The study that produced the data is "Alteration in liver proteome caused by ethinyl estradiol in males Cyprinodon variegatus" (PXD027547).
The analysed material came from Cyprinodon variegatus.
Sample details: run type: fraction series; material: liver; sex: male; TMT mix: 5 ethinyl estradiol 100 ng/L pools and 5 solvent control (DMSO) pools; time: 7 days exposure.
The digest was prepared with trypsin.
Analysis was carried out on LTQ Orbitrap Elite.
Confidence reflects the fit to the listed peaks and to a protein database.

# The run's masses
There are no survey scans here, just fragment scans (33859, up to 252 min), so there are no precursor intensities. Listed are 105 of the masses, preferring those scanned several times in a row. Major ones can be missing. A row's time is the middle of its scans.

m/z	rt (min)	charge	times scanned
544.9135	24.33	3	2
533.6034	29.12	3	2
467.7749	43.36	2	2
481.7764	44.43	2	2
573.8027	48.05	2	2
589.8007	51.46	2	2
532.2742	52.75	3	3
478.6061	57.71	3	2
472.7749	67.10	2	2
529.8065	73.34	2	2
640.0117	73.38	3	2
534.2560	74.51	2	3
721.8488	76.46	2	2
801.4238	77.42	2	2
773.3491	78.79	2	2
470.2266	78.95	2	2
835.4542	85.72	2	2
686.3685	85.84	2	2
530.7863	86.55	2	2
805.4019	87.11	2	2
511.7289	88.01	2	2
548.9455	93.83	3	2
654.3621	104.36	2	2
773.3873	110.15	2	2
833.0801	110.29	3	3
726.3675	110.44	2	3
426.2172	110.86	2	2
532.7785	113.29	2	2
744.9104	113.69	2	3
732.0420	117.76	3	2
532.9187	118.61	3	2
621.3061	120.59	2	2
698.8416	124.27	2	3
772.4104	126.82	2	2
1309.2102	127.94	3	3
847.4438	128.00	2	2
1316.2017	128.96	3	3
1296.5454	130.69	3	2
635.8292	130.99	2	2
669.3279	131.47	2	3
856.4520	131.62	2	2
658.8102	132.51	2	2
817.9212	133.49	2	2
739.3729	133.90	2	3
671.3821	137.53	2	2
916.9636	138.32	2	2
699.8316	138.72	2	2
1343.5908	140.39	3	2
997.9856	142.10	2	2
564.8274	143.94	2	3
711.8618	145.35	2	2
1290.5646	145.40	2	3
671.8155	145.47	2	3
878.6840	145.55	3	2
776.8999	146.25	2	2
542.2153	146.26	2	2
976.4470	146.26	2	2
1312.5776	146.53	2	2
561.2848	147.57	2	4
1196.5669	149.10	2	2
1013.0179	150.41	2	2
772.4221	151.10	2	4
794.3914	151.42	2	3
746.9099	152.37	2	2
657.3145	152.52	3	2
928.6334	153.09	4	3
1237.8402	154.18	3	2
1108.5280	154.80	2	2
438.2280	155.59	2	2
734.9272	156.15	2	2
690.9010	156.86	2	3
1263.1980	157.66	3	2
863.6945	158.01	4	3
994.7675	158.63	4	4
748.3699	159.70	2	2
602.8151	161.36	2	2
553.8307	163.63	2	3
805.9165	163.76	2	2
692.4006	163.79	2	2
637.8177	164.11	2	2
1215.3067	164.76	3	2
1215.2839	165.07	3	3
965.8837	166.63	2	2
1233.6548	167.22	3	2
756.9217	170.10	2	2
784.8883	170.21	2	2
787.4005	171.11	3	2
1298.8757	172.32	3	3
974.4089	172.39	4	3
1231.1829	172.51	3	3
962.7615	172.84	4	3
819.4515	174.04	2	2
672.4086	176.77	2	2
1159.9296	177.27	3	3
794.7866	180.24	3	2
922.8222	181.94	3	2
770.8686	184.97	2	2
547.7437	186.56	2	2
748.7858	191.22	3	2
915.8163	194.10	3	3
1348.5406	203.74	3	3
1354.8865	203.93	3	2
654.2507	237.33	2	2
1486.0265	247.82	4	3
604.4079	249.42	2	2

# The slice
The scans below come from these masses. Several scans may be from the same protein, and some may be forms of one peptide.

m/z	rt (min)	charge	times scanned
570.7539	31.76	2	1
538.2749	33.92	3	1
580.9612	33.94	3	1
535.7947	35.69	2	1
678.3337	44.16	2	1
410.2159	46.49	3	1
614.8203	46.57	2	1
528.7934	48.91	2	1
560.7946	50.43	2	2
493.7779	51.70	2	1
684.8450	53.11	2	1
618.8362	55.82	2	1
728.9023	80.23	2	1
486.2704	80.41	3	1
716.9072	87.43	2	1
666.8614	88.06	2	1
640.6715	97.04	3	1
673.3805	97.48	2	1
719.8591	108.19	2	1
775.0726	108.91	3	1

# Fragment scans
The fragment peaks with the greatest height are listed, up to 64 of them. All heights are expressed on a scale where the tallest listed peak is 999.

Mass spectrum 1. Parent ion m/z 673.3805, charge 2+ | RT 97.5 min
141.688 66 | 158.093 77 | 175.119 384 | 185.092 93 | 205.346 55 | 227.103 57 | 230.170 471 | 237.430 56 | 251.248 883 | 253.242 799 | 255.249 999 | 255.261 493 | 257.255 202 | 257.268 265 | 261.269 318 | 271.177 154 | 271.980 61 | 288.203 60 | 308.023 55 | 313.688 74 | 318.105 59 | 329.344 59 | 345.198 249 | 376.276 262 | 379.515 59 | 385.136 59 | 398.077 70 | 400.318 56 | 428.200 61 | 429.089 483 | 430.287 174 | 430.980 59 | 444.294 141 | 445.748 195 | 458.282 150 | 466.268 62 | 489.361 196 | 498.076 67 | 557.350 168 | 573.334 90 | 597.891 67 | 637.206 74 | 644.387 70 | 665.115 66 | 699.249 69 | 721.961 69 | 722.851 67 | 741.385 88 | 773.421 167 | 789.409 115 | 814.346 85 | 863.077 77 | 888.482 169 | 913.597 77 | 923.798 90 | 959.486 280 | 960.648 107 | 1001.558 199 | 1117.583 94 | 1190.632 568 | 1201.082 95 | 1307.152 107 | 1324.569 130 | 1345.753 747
Fragment annotation:
175.119	y1 +R
288.203	y2 +I
444.294	y4 +GV
573.334	y5 +E
789.409	y7 +SE
888.482	y8 +V
1001.558	y9 +I
345.198	b1 +(+229.16)-D
458.282	b2 +I
557.350	b3 +V
644.387	b4 +S
773.421	b5 +E
959.486	b7 +EG
158.093	y1-NH3
271.177	y2-NH3
430.287	a2
1345.753	precursor
230.170	intact tag
Best match: (+229.16)-DIVSEEGVIR
Confidence: 0.99
Other contenders: n/a
From: Mitochondrial coenzyme A transporter SLC25A42 (SLC25A42, A0A3Q2CFE6)

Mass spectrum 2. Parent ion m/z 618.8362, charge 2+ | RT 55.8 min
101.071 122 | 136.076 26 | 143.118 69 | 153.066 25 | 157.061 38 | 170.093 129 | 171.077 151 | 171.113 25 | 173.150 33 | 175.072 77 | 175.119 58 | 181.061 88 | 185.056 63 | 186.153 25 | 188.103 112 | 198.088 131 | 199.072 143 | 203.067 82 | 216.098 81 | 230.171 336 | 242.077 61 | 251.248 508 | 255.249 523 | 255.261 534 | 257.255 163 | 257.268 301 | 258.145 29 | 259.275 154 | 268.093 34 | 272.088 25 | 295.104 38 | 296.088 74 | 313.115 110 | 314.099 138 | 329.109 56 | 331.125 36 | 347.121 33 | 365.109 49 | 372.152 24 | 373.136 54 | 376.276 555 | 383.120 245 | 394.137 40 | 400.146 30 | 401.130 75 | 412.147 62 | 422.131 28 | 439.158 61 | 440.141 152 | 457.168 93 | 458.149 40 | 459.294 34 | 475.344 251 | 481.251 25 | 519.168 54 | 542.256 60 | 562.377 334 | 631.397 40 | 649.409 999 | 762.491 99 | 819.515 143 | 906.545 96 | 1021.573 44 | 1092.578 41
Fragment annotation:
376.276	y1 +K(+229.16)
475.344	y2 +V
562.377	y3 +S
649.409	y4 +S
762.491	y5 +I
819.515	y6 +G
906.545	y7 +S
1021.573	y8 +D
216.098	b2 +QS
331.125	b3 +D
631.397	y4-H2O
198.088	b2-H2O
199.072	b2-NH3
313.115	b3-H2O
314.099	b3-NH3
400.146	b4-H2O
401.130	b4-NH3
457.168	b5-H2O
458.149	b5-NH3
101.071	a1
188.103	a2
143.118	GI-CO internal
157.061	SS-H2O internal
171.113	GI internal
175.072	SS internal
185.056	SD-H2O internal
203.067	SD internal
258.145	SGI internal
347.121	SDSG internal
230.171	intact tag
Best match: QSDSGISSVK(+229.16)
Confidence: 0.99
Other contenders: n/a
From: Dolichyl-diphosphooligosaccharide--protein glycosyltransferase subunit 1 (A0A3Q2GGC5)

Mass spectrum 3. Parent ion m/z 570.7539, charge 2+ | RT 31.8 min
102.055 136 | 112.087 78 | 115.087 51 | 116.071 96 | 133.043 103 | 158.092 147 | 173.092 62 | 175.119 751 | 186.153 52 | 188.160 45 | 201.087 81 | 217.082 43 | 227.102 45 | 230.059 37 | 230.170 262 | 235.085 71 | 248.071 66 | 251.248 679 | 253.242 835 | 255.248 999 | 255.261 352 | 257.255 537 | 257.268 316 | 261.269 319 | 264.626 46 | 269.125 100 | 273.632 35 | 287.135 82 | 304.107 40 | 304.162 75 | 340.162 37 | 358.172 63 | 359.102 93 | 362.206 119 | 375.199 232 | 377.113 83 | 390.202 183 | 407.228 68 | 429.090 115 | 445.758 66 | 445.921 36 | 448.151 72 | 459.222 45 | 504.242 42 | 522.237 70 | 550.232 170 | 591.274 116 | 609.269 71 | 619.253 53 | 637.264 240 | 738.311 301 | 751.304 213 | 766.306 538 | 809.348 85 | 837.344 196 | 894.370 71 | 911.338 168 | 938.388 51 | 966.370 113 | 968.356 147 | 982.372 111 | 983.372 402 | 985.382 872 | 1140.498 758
Fragment annotation:
175.119	y1 +R
304.162	y2 +E
375.199	y3 +A
504.242	y4 +E
591.274	y5 +S
751.304	y6 +C(+57.02)
390.202	b1 +(+229.16)-C(+57.02)
550.232	b2 +C(+57.02)
637.264	b3 +S
766.306	b4 +E
837.344	b5 +A
158.092	y1-NH3
287.135	y2-NH3
358.172	y3-NH3
619.253	b3-H2O
362.206	a1
522.237	a2
609.269	a3
738.311	a4
809.348	a5
1140.498	precursor
359.102	C(+57.02)SE-H2O internal
377.113	C(+57.02)SE internal
448.151	C(+57.02)SEA internal
102.055	imm E
112.087	imm R-NH3
133.043	imm C(cam)
230.170	intact tag
Best match: (+229.16)-C(+57.02)C(+57.02)SEAER
Confidence: 0.99
Other contenders: n/a
From: Dolichyl-diphosphooligosaccharide--protein glycosyltransferase subunit 1 (A0A3Q2GGC5)

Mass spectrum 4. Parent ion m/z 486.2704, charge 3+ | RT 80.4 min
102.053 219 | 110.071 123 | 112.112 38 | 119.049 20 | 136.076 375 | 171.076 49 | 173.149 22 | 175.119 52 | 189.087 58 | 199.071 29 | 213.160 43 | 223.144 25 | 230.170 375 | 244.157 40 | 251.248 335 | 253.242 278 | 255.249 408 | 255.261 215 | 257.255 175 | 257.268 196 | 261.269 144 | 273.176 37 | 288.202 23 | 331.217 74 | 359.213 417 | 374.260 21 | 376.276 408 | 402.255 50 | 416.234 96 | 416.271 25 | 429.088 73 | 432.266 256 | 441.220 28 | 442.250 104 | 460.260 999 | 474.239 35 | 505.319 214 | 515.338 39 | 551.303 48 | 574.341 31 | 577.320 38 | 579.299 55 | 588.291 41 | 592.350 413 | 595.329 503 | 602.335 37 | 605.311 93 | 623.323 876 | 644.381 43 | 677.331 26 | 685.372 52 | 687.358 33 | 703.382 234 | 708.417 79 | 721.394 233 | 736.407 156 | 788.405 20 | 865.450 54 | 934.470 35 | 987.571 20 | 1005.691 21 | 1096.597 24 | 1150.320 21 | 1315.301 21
Fragment annotation:
376.276	y1 +K(+229.16)
505.319	y2 +E
592.350	y3 +S
721.394	y4 +E
359.213	b1 +(+229.16)-E
460.260	b2 +T
623.323	b3 +Y
736.407	b4 +I
865.450	b5 +E
244.157	y2-H2O++
574.341	y3-H2O
703.382	y4-H2O
442.250	b2-H2O
605.311	b3-H2O
934.470	b6-H2O
331.217	a1
432.266	a2
595.329	a3
708.417	a4
102.053	imm E
136.076	imm Y
230.170	intact tag
Best match: (+229.16)-ETYIESEK(+229.16)
Confidence: 0.99
Other contenders: n/a
From: Dolichyl-diphosphooligosaccharide--protein glycosyltransferase subunit 1 (A0A3Q2GGC5)

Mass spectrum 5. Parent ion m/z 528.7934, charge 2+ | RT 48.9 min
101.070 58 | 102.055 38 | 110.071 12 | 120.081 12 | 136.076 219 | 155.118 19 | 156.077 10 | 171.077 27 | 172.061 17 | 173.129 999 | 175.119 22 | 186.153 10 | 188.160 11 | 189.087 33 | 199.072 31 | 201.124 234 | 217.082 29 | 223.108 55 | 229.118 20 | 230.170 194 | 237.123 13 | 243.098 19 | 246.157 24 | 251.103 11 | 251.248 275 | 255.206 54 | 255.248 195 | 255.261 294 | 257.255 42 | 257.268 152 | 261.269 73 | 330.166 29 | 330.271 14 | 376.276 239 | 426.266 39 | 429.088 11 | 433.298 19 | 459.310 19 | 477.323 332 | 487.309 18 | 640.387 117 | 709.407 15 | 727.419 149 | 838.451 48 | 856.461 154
Fragment annotation:
376.276	y1 +K(+229.16)
477.323	y2 +T
640.387	y3 +Y
727.419	y4 +S
856.461	y5 +E
201.124	b2 +TV
330.166	b3 +E
459.310	y2-H2O
709.407	y4-H2O
838.451	y5-H2O
173.129	a2
189.087	ES-CO internal
199.072	ES-H2O internal
217.082	ES internal
223.108	SY-CO internal
229.118	VE internal
251.103	SY internal
102.055	imm E
136.076	imm Y
230.170	intact tag
Best match: TVESYTK(+229.16)
Confidence: 0.98
Other contenders: n/a
From: Dolichyl-diphosphooligosaccharide--protein glycosyltransferase subunit 1 (A0A3Q2GGC5)

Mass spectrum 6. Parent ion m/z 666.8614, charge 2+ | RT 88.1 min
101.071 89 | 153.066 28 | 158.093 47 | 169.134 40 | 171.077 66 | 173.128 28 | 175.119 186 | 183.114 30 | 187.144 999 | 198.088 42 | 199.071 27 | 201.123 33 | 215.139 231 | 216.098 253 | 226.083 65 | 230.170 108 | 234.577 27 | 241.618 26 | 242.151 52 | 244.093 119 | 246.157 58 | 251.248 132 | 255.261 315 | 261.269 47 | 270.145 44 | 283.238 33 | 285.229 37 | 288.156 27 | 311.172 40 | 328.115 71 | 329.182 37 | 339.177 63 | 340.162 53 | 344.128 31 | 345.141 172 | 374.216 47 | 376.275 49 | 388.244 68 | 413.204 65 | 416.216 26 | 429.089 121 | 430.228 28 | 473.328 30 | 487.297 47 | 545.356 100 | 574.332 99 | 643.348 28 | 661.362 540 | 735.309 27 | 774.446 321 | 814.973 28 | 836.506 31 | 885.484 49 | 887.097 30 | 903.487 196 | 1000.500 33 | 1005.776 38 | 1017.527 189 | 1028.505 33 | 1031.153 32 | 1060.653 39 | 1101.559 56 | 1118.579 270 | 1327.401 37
Fragment annotation:
175.119	y1 +R
246.157	y2 +A
374.216	y3 +Q
487.297	y4 +L
574.332	y5 +S
661.362	y6 +S
774.446	y7 +I
903.487	y8 +E
1017.527	y9 +N
1118.579	y10 +T
215.139	b2 +TL
430.228	b4 +TN
158.093	y1-NH3
643.348	y6-H2O
885.484	y8-H2O
1000.500	y9-NH3
1101.559	y10-NH3
413.204	b4-NH3
187.144	a2
173.128	IS-CO internal
183.114	IS-H2O internal
198.088	TN-H2O internal
201.123	IS internal
216.098	TN internal
226.083	NE-H2O internal
242.151	LQ internal
244.093	NE internal
270.145	ISS-H2O internal
288.156	ISS internal
311.172	LTN-H2O internal
329.182	LTN internal
345.141	TNE internal
416.216	SSLQ internal
101.071	imm Q
Best match: TLTNEISSLQAR
Confidence: 0.99
Other contenders: n/a
From: Dolichyl-diphosphooligosaccharide--protein glycosyltransferase subunit 1 (A0A3Q2GGC5)

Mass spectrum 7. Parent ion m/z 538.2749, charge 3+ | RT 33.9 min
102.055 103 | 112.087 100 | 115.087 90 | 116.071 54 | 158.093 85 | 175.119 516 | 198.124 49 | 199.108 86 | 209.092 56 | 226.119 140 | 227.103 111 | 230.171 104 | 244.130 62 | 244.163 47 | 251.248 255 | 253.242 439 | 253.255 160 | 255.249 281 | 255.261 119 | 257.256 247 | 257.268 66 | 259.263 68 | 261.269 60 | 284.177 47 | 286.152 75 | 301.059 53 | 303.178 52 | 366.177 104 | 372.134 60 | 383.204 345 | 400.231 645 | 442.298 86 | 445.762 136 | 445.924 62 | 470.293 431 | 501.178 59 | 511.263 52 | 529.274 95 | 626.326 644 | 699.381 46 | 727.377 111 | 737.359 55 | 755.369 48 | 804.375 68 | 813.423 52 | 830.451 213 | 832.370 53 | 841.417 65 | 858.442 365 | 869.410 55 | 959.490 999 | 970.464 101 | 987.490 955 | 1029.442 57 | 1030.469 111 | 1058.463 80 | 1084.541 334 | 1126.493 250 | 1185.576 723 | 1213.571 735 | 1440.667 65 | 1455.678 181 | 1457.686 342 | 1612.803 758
Fragment annotation:
175.119	y1 +R
303.178	y2 +Q
400.231	y3 +P
529.274	y4 +E
626.326	y5 +P
755.369	y6 +E
869.410	y7 +N
1029.442	y8 +C(+57.02)
1126.493	y9 +P
244.163	b2++ +(+229.16)-TR
858.442	b5 +PC(+57.02)N
987.490	b6 +E
1084.541	b7 +P
158.093	y1-NH3
286.152	y2-NH3
383.204	y3-NH3
511.263	y4-H2O
737.359	y6-H2O
470.293	b2-NH3
284.177	b3-NH3++
727.377	b4-NH3
841.417	b5-NH3
970.464	b6-NH3
830.451	a5
959.490	a6
1612.803	precursor
198.124	PQ-CO internal
199.108	EP-CO internal
209.092	EP-H2O internal
226.119	PQ internal
227.103	EP internal
372.134	PC(+57.02)N internal
501.178	PC(+57.02)NE internal
102.055	imm E
112.087	imm R-NH3
230.171	intact tag
Best match: (+229.16)-TRPC(+57.02)NEPEPQR
Confidence: 0.99
Other contenders: n/a
From: Flavin-containing monooxygenase (A0A3Q2DRW9)

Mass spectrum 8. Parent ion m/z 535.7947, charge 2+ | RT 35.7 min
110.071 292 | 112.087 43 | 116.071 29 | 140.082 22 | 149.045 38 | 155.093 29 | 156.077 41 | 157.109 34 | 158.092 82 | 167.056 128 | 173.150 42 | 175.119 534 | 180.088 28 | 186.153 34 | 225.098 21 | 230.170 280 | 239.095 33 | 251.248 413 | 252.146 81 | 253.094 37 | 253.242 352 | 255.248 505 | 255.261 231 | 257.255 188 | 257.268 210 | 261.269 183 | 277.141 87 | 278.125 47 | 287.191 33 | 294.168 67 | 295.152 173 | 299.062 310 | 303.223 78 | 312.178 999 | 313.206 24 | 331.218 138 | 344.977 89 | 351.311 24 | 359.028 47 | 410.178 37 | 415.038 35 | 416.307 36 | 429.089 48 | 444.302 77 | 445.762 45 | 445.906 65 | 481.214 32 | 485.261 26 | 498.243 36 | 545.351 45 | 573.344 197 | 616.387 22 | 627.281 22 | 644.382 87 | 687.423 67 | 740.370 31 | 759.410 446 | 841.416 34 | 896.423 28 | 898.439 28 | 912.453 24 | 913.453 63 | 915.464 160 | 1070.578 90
Fragment annotation:
175.119	y1 +R
312.178	y2 +H
498.243	y4 +AD
627.281	y5 +E
740.370	y6 +L
331.218	b1 +(+229.16)-T
444.302	b2 +L
573.344	b3 +E
644.382	b4 +A
759.410	b5 +D
157.109	y1-H2O
158.092	y1-NH3
294.168	y2-H2O
295.152	y2-NH3
410.178	y3-NH3
481.214	y4-NH3
303.223	a1
416.307	a2
545.351	a3
616.387	a4
1070.578	precursor
225.098	DH-CO internal
253.094	DH internal
110.071	imm H
112.087	imm R-NH3
230.170	intact tag
Best match: (+229.16)-TLEADHR
Confidence: 0.99
Other contenders: n/a
From: Dolichyl-diphosphooligosaccharide--protein glycosyltransferase subunit 1 (A0A3Q2GGC5)

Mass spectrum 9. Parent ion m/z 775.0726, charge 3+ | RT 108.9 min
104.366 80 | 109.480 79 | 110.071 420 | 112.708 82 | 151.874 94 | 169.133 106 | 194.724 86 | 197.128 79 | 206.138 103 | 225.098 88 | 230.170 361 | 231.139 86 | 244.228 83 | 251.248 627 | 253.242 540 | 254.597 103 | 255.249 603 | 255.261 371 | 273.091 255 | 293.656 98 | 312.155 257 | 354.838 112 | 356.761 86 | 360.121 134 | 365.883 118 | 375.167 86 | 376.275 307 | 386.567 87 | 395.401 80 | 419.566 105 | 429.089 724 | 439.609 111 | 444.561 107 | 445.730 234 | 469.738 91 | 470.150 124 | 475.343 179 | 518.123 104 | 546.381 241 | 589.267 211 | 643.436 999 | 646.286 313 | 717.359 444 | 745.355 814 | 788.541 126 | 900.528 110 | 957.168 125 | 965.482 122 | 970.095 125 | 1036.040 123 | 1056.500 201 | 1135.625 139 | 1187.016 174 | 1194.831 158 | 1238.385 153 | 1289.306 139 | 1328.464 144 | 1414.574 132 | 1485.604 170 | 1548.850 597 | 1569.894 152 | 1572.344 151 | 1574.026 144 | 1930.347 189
Fragment annotation:
376.275	y1 +K(+229.16)
475.343	y2 +V
546.381	y3 +A
643.436	y4 +P
589.267	b3 +(+229.16)-EDD
646.286	b4 +G
745.355	b5 +V
1056.500	b8 +PVD
717.359	a5
312.155	PVD internal
110.071	imm H
230.170	intact tag
Best match: (+229.16)-EDDGVPVDC(+57.02)IVDHPAVK(+229.16)
Confidence: 0.99
Other contenders: n/a
From: Cell adhesion molecule 1 (A0A3Q2EFC9)

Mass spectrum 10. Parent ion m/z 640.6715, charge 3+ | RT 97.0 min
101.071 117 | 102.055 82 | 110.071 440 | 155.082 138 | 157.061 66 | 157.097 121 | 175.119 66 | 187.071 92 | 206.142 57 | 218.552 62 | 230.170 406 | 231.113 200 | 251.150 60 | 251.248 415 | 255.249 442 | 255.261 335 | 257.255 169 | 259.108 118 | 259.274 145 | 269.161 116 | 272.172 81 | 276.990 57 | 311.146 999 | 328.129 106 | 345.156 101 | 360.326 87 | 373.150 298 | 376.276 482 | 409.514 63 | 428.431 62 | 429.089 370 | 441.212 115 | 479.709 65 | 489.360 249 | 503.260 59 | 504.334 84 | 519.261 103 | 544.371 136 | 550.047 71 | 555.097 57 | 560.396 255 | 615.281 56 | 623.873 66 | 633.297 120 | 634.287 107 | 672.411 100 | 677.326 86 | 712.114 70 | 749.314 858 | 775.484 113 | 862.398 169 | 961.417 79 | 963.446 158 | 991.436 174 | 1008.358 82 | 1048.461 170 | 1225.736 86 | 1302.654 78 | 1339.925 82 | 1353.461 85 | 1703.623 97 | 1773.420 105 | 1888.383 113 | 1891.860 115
Fragment annotation:
376.276	y1 +K(+229.16)
489.360	y2 +L
560.396	y3 +A
775.484	y5 +SQ
519.261	b3 +(+229.16)-SSD
634.287	b4 +D
749.314	b5 +D
862.398	b6 +L
991.436	b7 +E
1048.461	b8 +G
963.446	a7
101.071	imm Q
102.055	imm E
230.170	intact tag
Best match: (+229.16)-SSDDDLEGPSQALK(+229.16)
Confidence: 0.99
Other contenders: n/a
From: Collagen type VI alpha 3 chain (A0A3Q2GEP3)

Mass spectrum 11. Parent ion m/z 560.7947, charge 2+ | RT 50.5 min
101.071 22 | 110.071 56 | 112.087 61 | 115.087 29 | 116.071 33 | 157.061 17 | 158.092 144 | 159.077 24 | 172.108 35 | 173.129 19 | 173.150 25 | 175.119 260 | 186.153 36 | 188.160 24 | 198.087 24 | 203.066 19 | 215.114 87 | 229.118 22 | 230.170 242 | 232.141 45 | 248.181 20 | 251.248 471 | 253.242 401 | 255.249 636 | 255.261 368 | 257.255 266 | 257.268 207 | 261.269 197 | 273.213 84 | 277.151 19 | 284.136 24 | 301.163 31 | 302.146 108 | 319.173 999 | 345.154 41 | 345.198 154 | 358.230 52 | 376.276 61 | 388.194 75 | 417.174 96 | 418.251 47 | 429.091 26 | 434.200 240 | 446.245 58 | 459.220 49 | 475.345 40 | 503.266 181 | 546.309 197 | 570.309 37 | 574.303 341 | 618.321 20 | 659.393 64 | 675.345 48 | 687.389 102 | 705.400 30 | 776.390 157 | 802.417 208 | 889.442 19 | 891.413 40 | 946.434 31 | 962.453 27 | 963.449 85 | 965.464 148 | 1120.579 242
Fragment annotation:
175.119	y1 +R
232.141	y2 +G
319.173	y3 +S
434.200	y4 +N(+0.98)
618.321	y6 +AL
675.345	y7 +G
776.390	y8 +T
345.198	b1 +(+229.16)-D
446.245	b2 +T
503.266	b3 +G
574.303	b4 +A
687.389	b5 +L
802.417	b6 +N(+0.98)
889.442	b7 +S
158.092	y1-NH3
215.114	y2-NH3
301.163	y3-H2O
302.146	y3-NH3
417.174	y4-NH3
418.251	a2
546.309	a4
659.393	a5
1120.579	precursor
159.077	TG internal
203.066	N(+0.98)S internal
229.118	LN(+0.98) internal
112.087	imm R-NH3
230.170	intact tag
Best match: (+229.16)-DTGALN(+0.98)SGR
Confidence: 0.99
Other contenders: n/a
From: Dolichyl-diphosphooligosaccharide--protein glycosyltransferase subunit 1 (A0A3Q2GGC5)

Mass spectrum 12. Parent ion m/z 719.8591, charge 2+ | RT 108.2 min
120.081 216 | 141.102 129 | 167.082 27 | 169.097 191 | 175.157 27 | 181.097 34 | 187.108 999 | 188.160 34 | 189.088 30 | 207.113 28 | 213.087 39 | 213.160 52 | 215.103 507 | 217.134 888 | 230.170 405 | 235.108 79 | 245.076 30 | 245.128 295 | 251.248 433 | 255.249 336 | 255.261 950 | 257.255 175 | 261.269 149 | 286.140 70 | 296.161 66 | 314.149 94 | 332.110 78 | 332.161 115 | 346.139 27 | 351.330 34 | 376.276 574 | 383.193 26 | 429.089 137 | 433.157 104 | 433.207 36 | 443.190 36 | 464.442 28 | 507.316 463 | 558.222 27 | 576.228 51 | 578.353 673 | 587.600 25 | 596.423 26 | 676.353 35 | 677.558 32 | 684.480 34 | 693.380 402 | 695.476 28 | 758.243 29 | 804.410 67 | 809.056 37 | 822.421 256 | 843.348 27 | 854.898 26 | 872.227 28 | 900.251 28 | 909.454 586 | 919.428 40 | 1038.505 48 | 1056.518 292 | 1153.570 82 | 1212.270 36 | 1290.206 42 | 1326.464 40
Fragment annotation:
376.276	y1 +K(+229.16)
507.316	y2 +M
578.353	y3 +A
693.380	y4 +D
822.421	y5 +E
909.454	y6 +S
1056.518	y7 +F
1153.570	y8 +P
215.103	b2 +DV
286.140	b3 +A
383.193	b4 +P
676.353	y4-NH3
804.410	y5-H2O
1038.505	y7-H2O
843.348	b8-H2O
187.108	a2
141.102	AP-CO internal
169.097	AP internal
207.113	FS-CO internal
217.134	PF-CO internal
235.108	FS internal
245.076	ED internal
245.128	PF internal
314.149	PFS-H2O internal
332.110	SED internal
332.161	PFS internal
576.228	PFSED internal
120.081	imm F
230.170	intact tag
Best match: DVAPFSEDAMK(+229.16)
Confidence: 0.99
Other contenders: n/a
From: Dolichyl-diphosphooligosaccharide--protein glycosyltransferase subunit 1 (A0A3Q2GGC5)

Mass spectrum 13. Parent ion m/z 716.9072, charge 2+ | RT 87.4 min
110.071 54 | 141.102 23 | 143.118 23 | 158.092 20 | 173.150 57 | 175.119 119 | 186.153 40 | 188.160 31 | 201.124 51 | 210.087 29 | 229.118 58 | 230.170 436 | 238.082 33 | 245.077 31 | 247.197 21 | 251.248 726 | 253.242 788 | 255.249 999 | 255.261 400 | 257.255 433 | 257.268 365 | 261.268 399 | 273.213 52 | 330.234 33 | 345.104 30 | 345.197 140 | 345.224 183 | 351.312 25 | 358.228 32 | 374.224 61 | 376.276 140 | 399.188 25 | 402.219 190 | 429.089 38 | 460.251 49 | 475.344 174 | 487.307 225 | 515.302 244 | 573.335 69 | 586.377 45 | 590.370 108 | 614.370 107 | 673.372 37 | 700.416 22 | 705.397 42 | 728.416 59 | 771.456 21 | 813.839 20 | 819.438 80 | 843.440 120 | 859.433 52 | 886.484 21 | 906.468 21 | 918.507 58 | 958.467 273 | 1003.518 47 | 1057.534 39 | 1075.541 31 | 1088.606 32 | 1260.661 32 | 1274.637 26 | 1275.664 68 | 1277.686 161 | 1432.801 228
Fragment annotation:
376.276	y1 +K(+229.16)
475.344	y2 +V
590.370	y3 +D
705.397	y4 +D
819.438	y5 +N
918.507	y6 +V
1088.606	y8 +GL
345.197	b1 +(+229.16)-D
402.219	b2 +G
515.302	b3 +L
614.370	b4 +V
728.416	b5 +N
843.440	b6 +D
958.467	b7 +D
1057.534	b8 +V
374.224	a2
487.307	a3
586.377	a4
700.416	a5
1432.801	precursor
345.104	NDD internal
230.170	intact tag
Best match: (+229.16)-DGLVNDDVK(+229.16)
Confidence: 0.99
Other contenders: n/a
From: Dolichyl-diphosphooligosaccharide--protein glycosyltransferase subunit 1 (A0A3Q2GGC5)

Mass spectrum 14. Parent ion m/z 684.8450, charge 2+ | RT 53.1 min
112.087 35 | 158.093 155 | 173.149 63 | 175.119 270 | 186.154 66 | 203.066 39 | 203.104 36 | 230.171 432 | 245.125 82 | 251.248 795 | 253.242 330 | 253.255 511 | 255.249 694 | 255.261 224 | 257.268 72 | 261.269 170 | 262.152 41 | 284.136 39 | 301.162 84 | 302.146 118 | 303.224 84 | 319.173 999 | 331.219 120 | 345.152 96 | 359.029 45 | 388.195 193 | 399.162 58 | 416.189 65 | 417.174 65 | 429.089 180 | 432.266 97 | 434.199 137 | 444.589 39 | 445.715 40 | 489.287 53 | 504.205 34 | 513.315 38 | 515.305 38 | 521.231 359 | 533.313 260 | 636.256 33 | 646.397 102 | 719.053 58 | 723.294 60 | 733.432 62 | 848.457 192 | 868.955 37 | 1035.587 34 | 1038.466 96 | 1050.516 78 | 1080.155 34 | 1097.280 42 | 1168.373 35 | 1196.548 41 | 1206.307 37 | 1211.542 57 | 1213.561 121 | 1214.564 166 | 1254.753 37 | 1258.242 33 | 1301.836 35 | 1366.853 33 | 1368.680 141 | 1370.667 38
Fragment annotation:
175.119	y1 +R
262.152	y2 +S
319.173	y3 +G
434.199	y4 +N(+0.98)
521.231	y5 +S
636.256	y6 +D
723.294	y7 +S
1038.466	y10 +TTL
331.219	b1 +(+229.16)-T
432.266	b2 +T
533.313	b3 +T
646.397	b4 +L
733.432	b5 +S
848.457	b6 +D
1050.516	b8 +SN(+0.98)
158.093	y1-NH3
245.125	y2-NH3
301.162	y3-H2O
302.146	y3-NH3
416.189	y4-H2O
417.174	y4-NH3
504.205	y5-NH3
515.305	b3-H2O
303.224	a1
1368.680	precursor
203.066	SD internal
203.104	TT internal
112.087	imm R-NH3
230.171	intact tag
Best match: (+229.16)-TTTLSDSN(+0.98)GSR
Confidence: 0.99
Other contenders: n/a
From: Collagen type VI alpha 3 chain (A0A3Q2GEP3)

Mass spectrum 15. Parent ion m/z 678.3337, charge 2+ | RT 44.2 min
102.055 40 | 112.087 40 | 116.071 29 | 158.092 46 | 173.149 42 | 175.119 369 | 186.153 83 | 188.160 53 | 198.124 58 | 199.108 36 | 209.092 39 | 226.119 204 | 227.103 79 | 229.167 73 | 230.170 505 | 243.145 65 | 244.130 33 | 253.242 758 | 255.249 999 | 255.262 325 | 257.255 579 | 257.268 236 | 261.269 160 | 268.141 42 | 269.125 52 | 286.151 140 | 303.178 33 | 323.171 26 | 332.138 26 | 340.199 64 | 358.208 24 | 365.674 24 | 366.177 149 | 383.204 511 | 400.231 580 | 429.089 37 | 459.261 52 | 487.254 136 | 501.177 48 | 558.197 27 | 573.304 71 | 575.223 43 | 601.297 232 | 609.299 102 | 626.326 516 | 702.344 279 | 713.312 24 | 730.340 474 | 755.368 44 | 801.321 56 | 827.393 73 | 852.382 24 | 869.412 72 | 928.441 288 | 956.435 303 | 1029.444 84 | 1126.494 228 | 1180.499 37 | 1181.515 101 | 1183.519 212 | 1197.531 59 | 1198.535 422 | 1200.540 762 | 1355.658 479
Against scan 7, this peptide measures about 257.15 Da lighter. The peaks in common include that scan's y1, y2, y3, y5, y6, y7 and y8. Moved by the same mass: that scan's b5 to 601.297 (b3 here), b6 to 730.340 (b4 here), b7 to 827.393 (b5 here).
Fragment annotation:
175.119	y1 +R
303.178	y2 +Q
400.231	y3 +P
626.326	y5 +PE
755.368	y6 +E
869.412	y7 +N
1029.444	y8 +C(+57.02)
487.254	b2 +(+229.16)-PC(+57.02)
601.297	b3 +N
730.340	b4 +E
827.393	b5 +P
956.435	b6 +E
158.092	y1-NH3
286.151	y2-NH3
383.204	y3-NH3
609.299	y5-NH3
852.382	y7-NH3
713.312	b4-NH3
459.261	a2
573.304	a3
702.344	a4
928.441	a6
1355.658	precursor
501.177	C(+57.02)NEP internal
102.055	imm E
112.087	imm R-NH3
230.170	intact tag
Best match: (+229.16)-PC(+57.02)NEPEPQR
Confidence: 0.99
Other contenders: n/a
From: Flavin-containing monooxygenase (A0A3Q2DRW9)

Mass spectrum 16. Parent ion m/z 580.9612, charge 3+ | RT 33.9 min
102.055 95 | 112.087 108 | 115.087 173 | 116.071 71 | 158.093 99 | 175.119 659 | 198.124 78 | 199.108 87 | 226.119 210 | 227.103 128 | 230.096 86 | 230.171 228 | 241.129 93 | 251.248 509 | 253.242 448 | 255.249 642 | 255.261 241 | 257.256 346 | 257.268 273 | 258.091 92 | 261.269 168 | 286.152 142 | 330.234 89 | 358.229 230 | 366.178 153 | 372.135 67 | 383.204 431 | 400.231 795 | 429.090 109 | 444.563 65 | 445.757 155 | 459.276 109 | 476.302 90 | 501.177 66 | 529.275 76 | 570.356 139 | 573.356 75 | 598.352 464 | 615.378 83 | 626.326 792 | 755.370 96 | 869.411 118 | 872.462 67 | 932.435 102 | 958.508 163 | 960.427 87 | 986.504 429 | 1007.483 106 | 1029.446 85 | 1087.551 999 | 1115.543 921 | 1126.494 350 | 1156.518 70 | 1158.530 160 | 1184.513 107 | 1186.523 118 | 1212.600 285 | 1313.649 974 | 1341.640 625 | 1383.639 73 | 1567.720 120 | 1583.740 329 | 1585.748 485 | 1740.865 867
Against scan 7, this peptide measures about 128.06 Da heavier. Shared peaks include scan 7's y1, y3, y4, y5, y6, y7, y8 and y9. Shifted by that mass: that scan's b5 to 986.504 (b6 here), b6 to 1115.543 (b7 here), b7 to 1212.600 (b8 here).
Fragment annotation:
175.119	y1 +R
400.231	y3 +PQ
529.275	y4 +E
626.326	y5 +P
755.370	y6 +E
869.411	y7 +N
1029.446	y8 +C(+57.02)
1126.494	y9 +P
1383.639	y11 +TR
358.229	b1 +(+229.16)-Q
459.276	b2 +T
615.378	b3 +R
872.462	b5 +PC(+57.02)
986.504	b6 +N
1115.543	b7 +E
1212.600	b8 +P
1341.640	b9 +E
158.093	y1-NH3
286.152	y2-NH3
383.204	y3-NH3
598.352	b3-NH3
330.234	a1
958.508	a6
1087.551	a7
1313.649	a9
1740.865	precursor
198.124	PQ-CO internal
199.108	EP-CO internal
226.119	PQ internal
227.103	EP internal
230.096	PC(+57.02)-CO internal
258.091	PC(+57.02) internal
372.135	PC(+57.02)N internal
501.177	PC(+57.02)NE internal
102.055	imm E
112.087	imm R-NH3
230.171	intact tag
Best match: (+229.16)-QTRPC(+57.02)NEPEPQR
Confidence: 0.99
Other contenders: n/a
From: Flavin-containing monooxygenase (A0A3Q2DRW9)

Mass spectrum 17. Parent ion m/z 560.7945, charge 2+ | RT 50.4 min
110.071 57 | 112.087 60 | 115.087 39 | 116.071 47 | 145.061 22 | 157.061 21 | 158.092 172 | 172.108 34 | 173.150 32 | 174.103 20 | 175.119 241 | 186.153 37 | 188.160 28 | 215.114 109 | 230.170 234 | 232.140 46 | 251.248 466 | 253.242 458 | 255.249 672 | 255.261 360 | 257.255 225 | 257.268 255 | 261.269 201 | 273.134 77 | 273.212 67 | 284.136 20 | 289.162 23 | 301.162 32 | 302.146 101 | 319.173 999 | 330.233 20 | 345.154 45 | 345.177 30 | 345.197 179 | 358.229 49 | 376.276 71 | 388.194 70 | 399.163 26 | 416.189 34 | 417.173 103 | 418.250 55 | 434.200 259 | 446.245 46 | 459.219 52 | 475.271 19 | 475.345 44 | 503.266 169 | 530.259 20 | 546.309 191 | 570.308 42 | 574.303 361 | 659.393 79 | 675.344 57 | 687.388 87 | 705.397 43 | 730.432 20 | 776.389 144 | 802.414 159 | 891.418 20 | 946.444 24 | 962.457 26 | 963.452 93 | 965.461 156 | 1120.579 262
Same precursor as scan 11 and at about the same time. The peaks in common include that scan's b5, b6, y1, y2, y3, y4, y7 and y8.
Fragment annotation:
175.119	y1 +R
232.140	y2 +G
319.173	y3 +S
434.200	y4 +N(+0.98)
675.344	y7 +GAL
776.389	y8 +T
345.197	b1 +(+229.16)-D
446.245	b2 +T
503.266	b3 +G
574.303	b4 +A
687.388	b5 +L
802.414	b6 +N(+0.98)
158.092	y1-NH3
215.114	y2-NH3
301.162	y3-H2O
302.146	y3-NH3
416.189	y4-H2O
417.173	y4-NH3
530.259	y5-NH3
418.250	a2
475.271	a3
546.309	a4
659.393	a5
1120.579	precursor
145.061	SG internal
112.087	imm R-NH3
230.170	intact tag
Best match: (+229.16)-DTGALN(+0.98)SGR
Confidence: 0.99
Other contenders: n/a
From: Dolichyl-diphosphooligosaccharide--protein glycosyltransferase subunit 1 (A0A3Q2GGC5)

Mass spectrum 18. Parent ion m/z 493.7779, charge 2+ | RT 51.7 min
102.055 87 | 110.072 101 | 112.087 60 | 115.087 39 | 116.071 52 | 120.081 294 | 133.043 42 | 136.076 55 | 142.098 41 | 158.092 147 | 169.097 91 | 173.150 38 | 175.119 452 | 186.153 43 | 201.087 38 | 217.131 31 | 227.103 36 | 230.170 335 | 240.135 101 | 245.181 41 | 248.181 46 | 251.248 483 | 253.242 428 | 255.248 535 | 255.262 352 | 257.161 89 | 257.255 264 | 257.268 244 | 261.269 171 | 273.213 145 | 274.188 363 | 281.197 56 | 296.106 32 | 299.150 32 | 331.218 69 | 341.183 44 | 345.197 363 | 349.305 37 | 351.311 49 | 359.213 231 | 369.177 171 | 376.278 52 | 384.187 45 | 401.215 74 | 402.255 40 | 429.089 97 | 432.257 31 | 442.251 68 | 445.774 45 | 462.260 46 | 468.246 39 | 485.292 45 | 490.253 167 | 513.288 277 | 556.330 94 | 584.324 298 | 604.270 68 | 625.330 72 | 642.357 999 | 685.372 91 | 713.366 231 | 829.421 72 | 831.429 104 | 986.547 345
Fragment annotation:
175.119	y1 +R
274.188	y2 +V
642.357	y6
345.197	b1 +(+229.16)-D
442.251	b2 +P
513.288	b3 +A
584.324	b4 +A
713.366	b5 +E
158.092	y1-NH3
257.161	y2-NH3
625.330	y6-NH3
485.292	a3
556.330	a4
685.372	a5
986.547	precursor
240.135	PAA internal
369.177	PAAE internal
468.246	PAAEV internal
102.055	imm E
112.087	imm R-NH3
230.170	intact tag
Best match: (+229.16)-DPAAEVR
Confidence: 0.95
Other contenders: n/a
From: Dolichyl-diphosphooligosaccharide--protein glycosyltransferase subunit 1 (A0A3Q2GGC5)

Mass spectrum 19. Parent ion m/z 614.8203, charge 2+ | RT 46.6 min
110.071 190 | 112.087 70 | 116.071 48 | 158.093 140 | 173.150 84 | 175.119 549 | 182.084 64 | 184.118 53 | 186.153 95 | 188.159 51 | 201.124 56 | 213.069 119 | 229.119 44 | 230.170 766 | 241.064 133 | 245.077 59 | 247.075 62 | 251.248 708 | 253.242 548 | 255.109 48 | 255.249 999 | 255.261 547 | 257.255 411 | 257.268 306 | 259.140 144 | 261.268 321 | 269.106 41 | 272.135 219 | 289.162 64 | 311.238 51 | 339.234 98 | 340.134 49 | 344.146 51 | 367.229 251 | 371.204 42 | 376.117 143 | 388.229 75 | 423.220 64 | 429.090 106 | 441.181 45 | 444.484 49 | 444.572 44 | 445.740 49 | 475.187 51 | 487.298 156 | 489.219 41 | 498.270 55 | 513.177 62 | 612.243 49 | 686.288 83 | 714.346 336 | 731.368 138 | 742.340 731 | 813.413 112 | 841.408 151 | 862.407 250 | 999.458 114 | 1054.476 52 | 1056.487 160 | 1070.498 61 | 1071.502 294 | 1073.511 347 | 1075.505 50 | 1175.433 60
Fragment annotation:
175.119	y1 +R
289.162	y2 +N
388.229	y3 +V
487.298	y4 +V
731.368	y6 +DE
862.407	y7 +M
367.229	b1 +(+229.16)-H
498.270	b2 +M
742.340	b4 +DE
841.408	b5 +V
158.093	y1-NH3
272.135	y2-NH3
371.204	y3-NH3
714.346	y6-NH3
339.234	a1
813.413	a5
344.146	DEV internal
376.117	MDE internal
475.187	MDEV internal
110.071	imm H
112.087	imm R-NH3
230.170	intact tag
Best match: (+229.16)-HMDEVVNR
Confidence: 0.99
Other contenders: n/a
From: Dolichyl-diphosphooligosaccharide--protein glycosyltransferase subunit 1 (A0A3Q2GGC5)

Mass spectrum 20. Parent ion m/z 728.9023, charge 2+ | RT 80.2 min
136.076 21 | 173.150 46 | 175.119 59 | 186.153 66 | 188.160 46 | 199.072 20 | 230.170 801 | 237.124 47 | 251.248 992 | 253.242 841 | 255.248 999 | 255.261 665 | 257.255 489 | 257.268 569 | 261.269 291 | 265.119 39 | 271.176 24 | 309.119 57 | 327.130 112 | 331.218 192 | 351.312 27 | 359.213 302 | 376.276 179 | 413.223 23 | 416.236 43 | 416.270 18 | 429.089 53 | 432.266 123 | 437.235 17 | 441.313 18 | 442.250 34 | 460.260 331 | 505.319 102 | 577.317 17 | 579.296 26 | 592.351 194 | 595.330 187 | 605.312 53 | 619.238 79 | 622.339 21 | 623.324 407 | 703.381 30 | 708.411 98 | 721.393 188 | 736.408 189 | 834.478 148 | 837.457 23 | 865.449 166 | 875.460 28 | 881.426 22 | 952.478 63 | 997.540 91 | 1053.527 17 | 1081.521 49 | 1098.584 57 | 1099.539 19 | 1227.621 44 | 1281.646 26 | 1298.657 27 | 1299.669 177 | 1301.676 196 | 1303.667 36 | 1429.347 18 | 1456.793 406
The same neutral mass as scan 4, at another charge and at about the same time. Shared peaks include that scan's b2, b3, b4, b5, y1, y2, y3 and y4.
Fragment annotation:
376.276	y1 +K(+229.16)
505.319	y2 +E
592.351	y3 +S
721.393	y4 +E
834.478	y5 +I
997.540	y6 +Y
1098.584	y7 +T
359.213	b1 +(+229.16)-E
460.260	b2 +T
623.324	b3 +Y
736.408	b4 +I
865.449	b5 +E
952.478	b6 +S
1081.521	b7 +E
703.381	y4-H2O
442.250	b2-H2O
605.312	b3-H2O
331.218	a1
432.266	a2
595.330	a3
708.411	a4
837.457	a5
1053.527	a7
1456.793	precursor
136.076	imm Y
230.170	intact tag
Best match: (+229.16)-ETYIESEK(+229.16)
Confidence: 0.99
Other contenders: n/a
From: Dolichyl-diphosphooligosaccharide--protein glycosyltransferase subunit 1 (A0A3Q2GGC5)

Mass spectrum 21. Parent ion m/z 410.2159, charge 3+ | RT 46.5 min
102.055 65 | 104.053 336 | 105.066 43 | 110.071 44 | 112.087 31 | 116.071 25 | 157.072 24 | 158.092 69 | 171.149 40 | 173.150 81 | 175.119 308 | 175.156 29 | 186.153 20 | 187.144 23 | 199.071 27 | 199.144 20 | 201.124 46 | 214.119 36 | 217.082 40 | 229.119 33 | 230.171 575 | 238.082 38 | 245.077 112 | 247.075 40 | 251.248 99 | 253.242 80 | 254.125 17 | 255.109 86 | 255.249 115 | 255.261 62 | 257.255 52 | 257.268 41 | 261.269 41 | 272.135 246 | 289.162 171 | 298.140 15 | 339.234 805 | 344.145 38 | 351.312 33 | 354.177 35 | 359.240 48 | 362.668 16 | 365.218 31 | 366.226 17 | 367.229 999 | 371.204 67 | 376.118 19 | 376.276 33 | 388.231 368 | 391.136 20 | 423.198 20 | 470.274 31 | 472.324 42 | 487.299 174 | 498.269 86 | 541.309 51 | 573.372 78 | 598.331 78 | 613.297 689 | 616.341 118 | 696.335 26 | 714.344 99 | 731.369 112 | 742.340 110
Same neutral mass as scan 19, at another charge and at about the same time. The peaks in common include scan 19's b1, b2, b4, y1, y2, y3, y4 and y6.
Fragment annotation:
175.119	y1 +R
289.162	y2 +N
388.231	y3 +V
487.299	y4 +V
616.341	y5 +E
731.369	y6 +D
367.229	b1 +(+229.16)-H
498.269	b2 +M
613.297	b3 +D
742.340	b4 +E
158.092	y1-NH3
272.135	y2-NH3
371.204	y3-NH3
598.331	y5-H2O
714.344	y6-NH3
423.198	y7-NH3++
362.668	b4-H2O++
339.234	a1
470.274	a2
171.149	VV-CO internal
199.144	VV internal
201.124	EV-CO internal
214.119	VN internal
217.082	DE-CO internal
229.119	EV internal
245.077	DE internal
247.075	MD internal
344.145	DEV internal
376.118	MDE internal
102.055	imm E
104.053	imm M
110.071	imm H
112.087	imm R-NH3
230.171	intact tag
Best match: (+229.16)-HMDEVVNR
Confidence: 0.99
Other contenders: n/a
From: Dolichyl-diphosphooligosaccharide--protein glycosyltransferase subunit 1 (A0A3Q2GGC5)

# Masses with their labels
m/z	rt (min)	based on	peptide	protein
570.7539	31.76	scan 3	(+229.16)-C(+57.02)C(+57.02)SEAER	Dolichyl-diphosphooligosaccharide--protein glycosyltransferase subunit 1 (A0A3Q2GGC5)
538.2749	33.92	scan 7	(+229.16)-TRPC(+57.02)NEPEPQR	Flavin-containing monooxygenase (A0A3Q2DRW9)
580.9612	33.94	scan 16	(+229.16)-QTRPC(+57.02)NEPEPQR	Flavin-containing monooxygenase (A0A3Q2DRW9)
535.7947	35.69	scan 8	(+229.16)-TLEADHR	Dolichyl-diphosphooligosaccharide--protein glycosyltransferase subunit 1 (A0A3Q2GGC5)
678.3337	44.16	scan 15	(+229.16)-PC(+57.02)NEPEPQR	Flavin-containing monooxygenase (A0A3Q2DRW9)
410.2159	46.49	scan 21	(+229.16)-HMDEVVNR	Dolichyl-diphosphooligosaccharide--protein glycosyltransferase subunit 1 (A0A3Q2GGC5)
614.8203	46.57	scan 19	(+229.16)-HMDEVVNR	Dolichyl-diphosphooligosaccharide--protein glycosyltransferase subunit 1 (A0A3Q2GGC5)
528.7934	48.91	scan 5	TVESYTK(+229.16)	Dolichyl-diphosphooligosaccharide--protein glycosyltransferase subunit 1 (A0A3Q2GGC5)
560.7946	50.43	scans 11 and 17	(+229.16)-DTGALN(+0.98)SGR	Dolichyl-diphosphooligosaccharide--protein glycosyltransferase subunit 1 (A0A3Q2GGC5)
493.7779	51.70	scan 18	(+229.16)-DPAAEVR	Dolichyl-diphosphooligosaccharide--protein glycosyltransferase subunit 1 (A0A3Q2GGC5)
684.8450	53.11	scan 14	(+229.16)-TTTLSDSN(+0.98)GSR	Collagen type VI alpha 3 chain (A0A3Q2GEP3)
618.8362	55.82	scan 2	QSDSGISSVK(+229.16)	Dolichyl-diphosphooligosaccharide--protein glycosyltransferase subunit 1 (A0A3Q2GGC5)
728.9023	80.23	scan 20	(+229.16)-ETYIESEK(+229.16)	Dolichyl-diphosphooligosaccharide--protein glycosyltransferase subunit 1 (A0A3Q2GGC5)
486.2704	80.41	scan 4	(+229.16)-ETYIESEK(+229.16)	Dolichyl-diphosphooligosaccharide--protein glycosyltransferase subunit 1 (A0A3Q2GGC5)
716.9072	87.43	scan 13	(+229.16)-DGLVNDDVK(+229.16)	Dolichyl-diphosphooligosaccharide--protein glycosyltransferase subunit 1 (A0A3Q2GGC5)
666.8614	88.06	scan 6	TLTNEISSLQAR	Dolichyl-diphosphooligosaccharide--protein glycosyltransferase subunit 1 (A0A3Q2GGC5)
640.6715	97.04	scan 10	(+229.16)-SSDDDLEGPSQALK(+229.16)	Collagen type VI alpha 3 chain (A0A3Q2GEP3)
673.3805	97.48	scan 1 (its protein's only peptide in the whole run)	(+229.16)-DIVSEEGVIR	SLC25A42 (rests on one peptide)
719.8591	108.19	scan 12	DVAPFSEDAMK(+229.16)	Dolichyl-diphosphooligosaccharide--protein glycosyltransferase subunit 1 (A0A3Q2GGC5)
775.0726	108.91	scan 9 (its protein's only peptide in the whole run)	(+229.16)-EDDGVPVDC(+57.02)IVDHPAVK(+229.16)	Cell adhesion molecule 1 (A0A3Q2EFC9) (rests on one peptide)

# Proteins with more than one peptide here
- Scans 2, 3, 4, 5, 6, 8, 11, 12, 13, 17, 18, 19, 20 and 21: 11 peptides of Dolichyl-diphosphooligosaccharide--protein glycosyltransferase subunit 1 (A0A3Q2GGC5). These scans cover residues 25-33, 174-180, 198-208, 262-271, 459-465, 488-495, 501-509, 511-529, 558-564 and 573-580 of its 600 residues.
- Scans 7, 15 and 16: 3 peptides of Flavin-containing monooxygenase (A0A3Q2DRW9). These scans cover residues 259-270 of its 315 residues.
- Scans 10 and 14: 2 peptides of Collagen type VI alpha 3 chain (A0A3Q2GEP3). These scans cover residues 117-130 and 466-476 of its 2444 residues.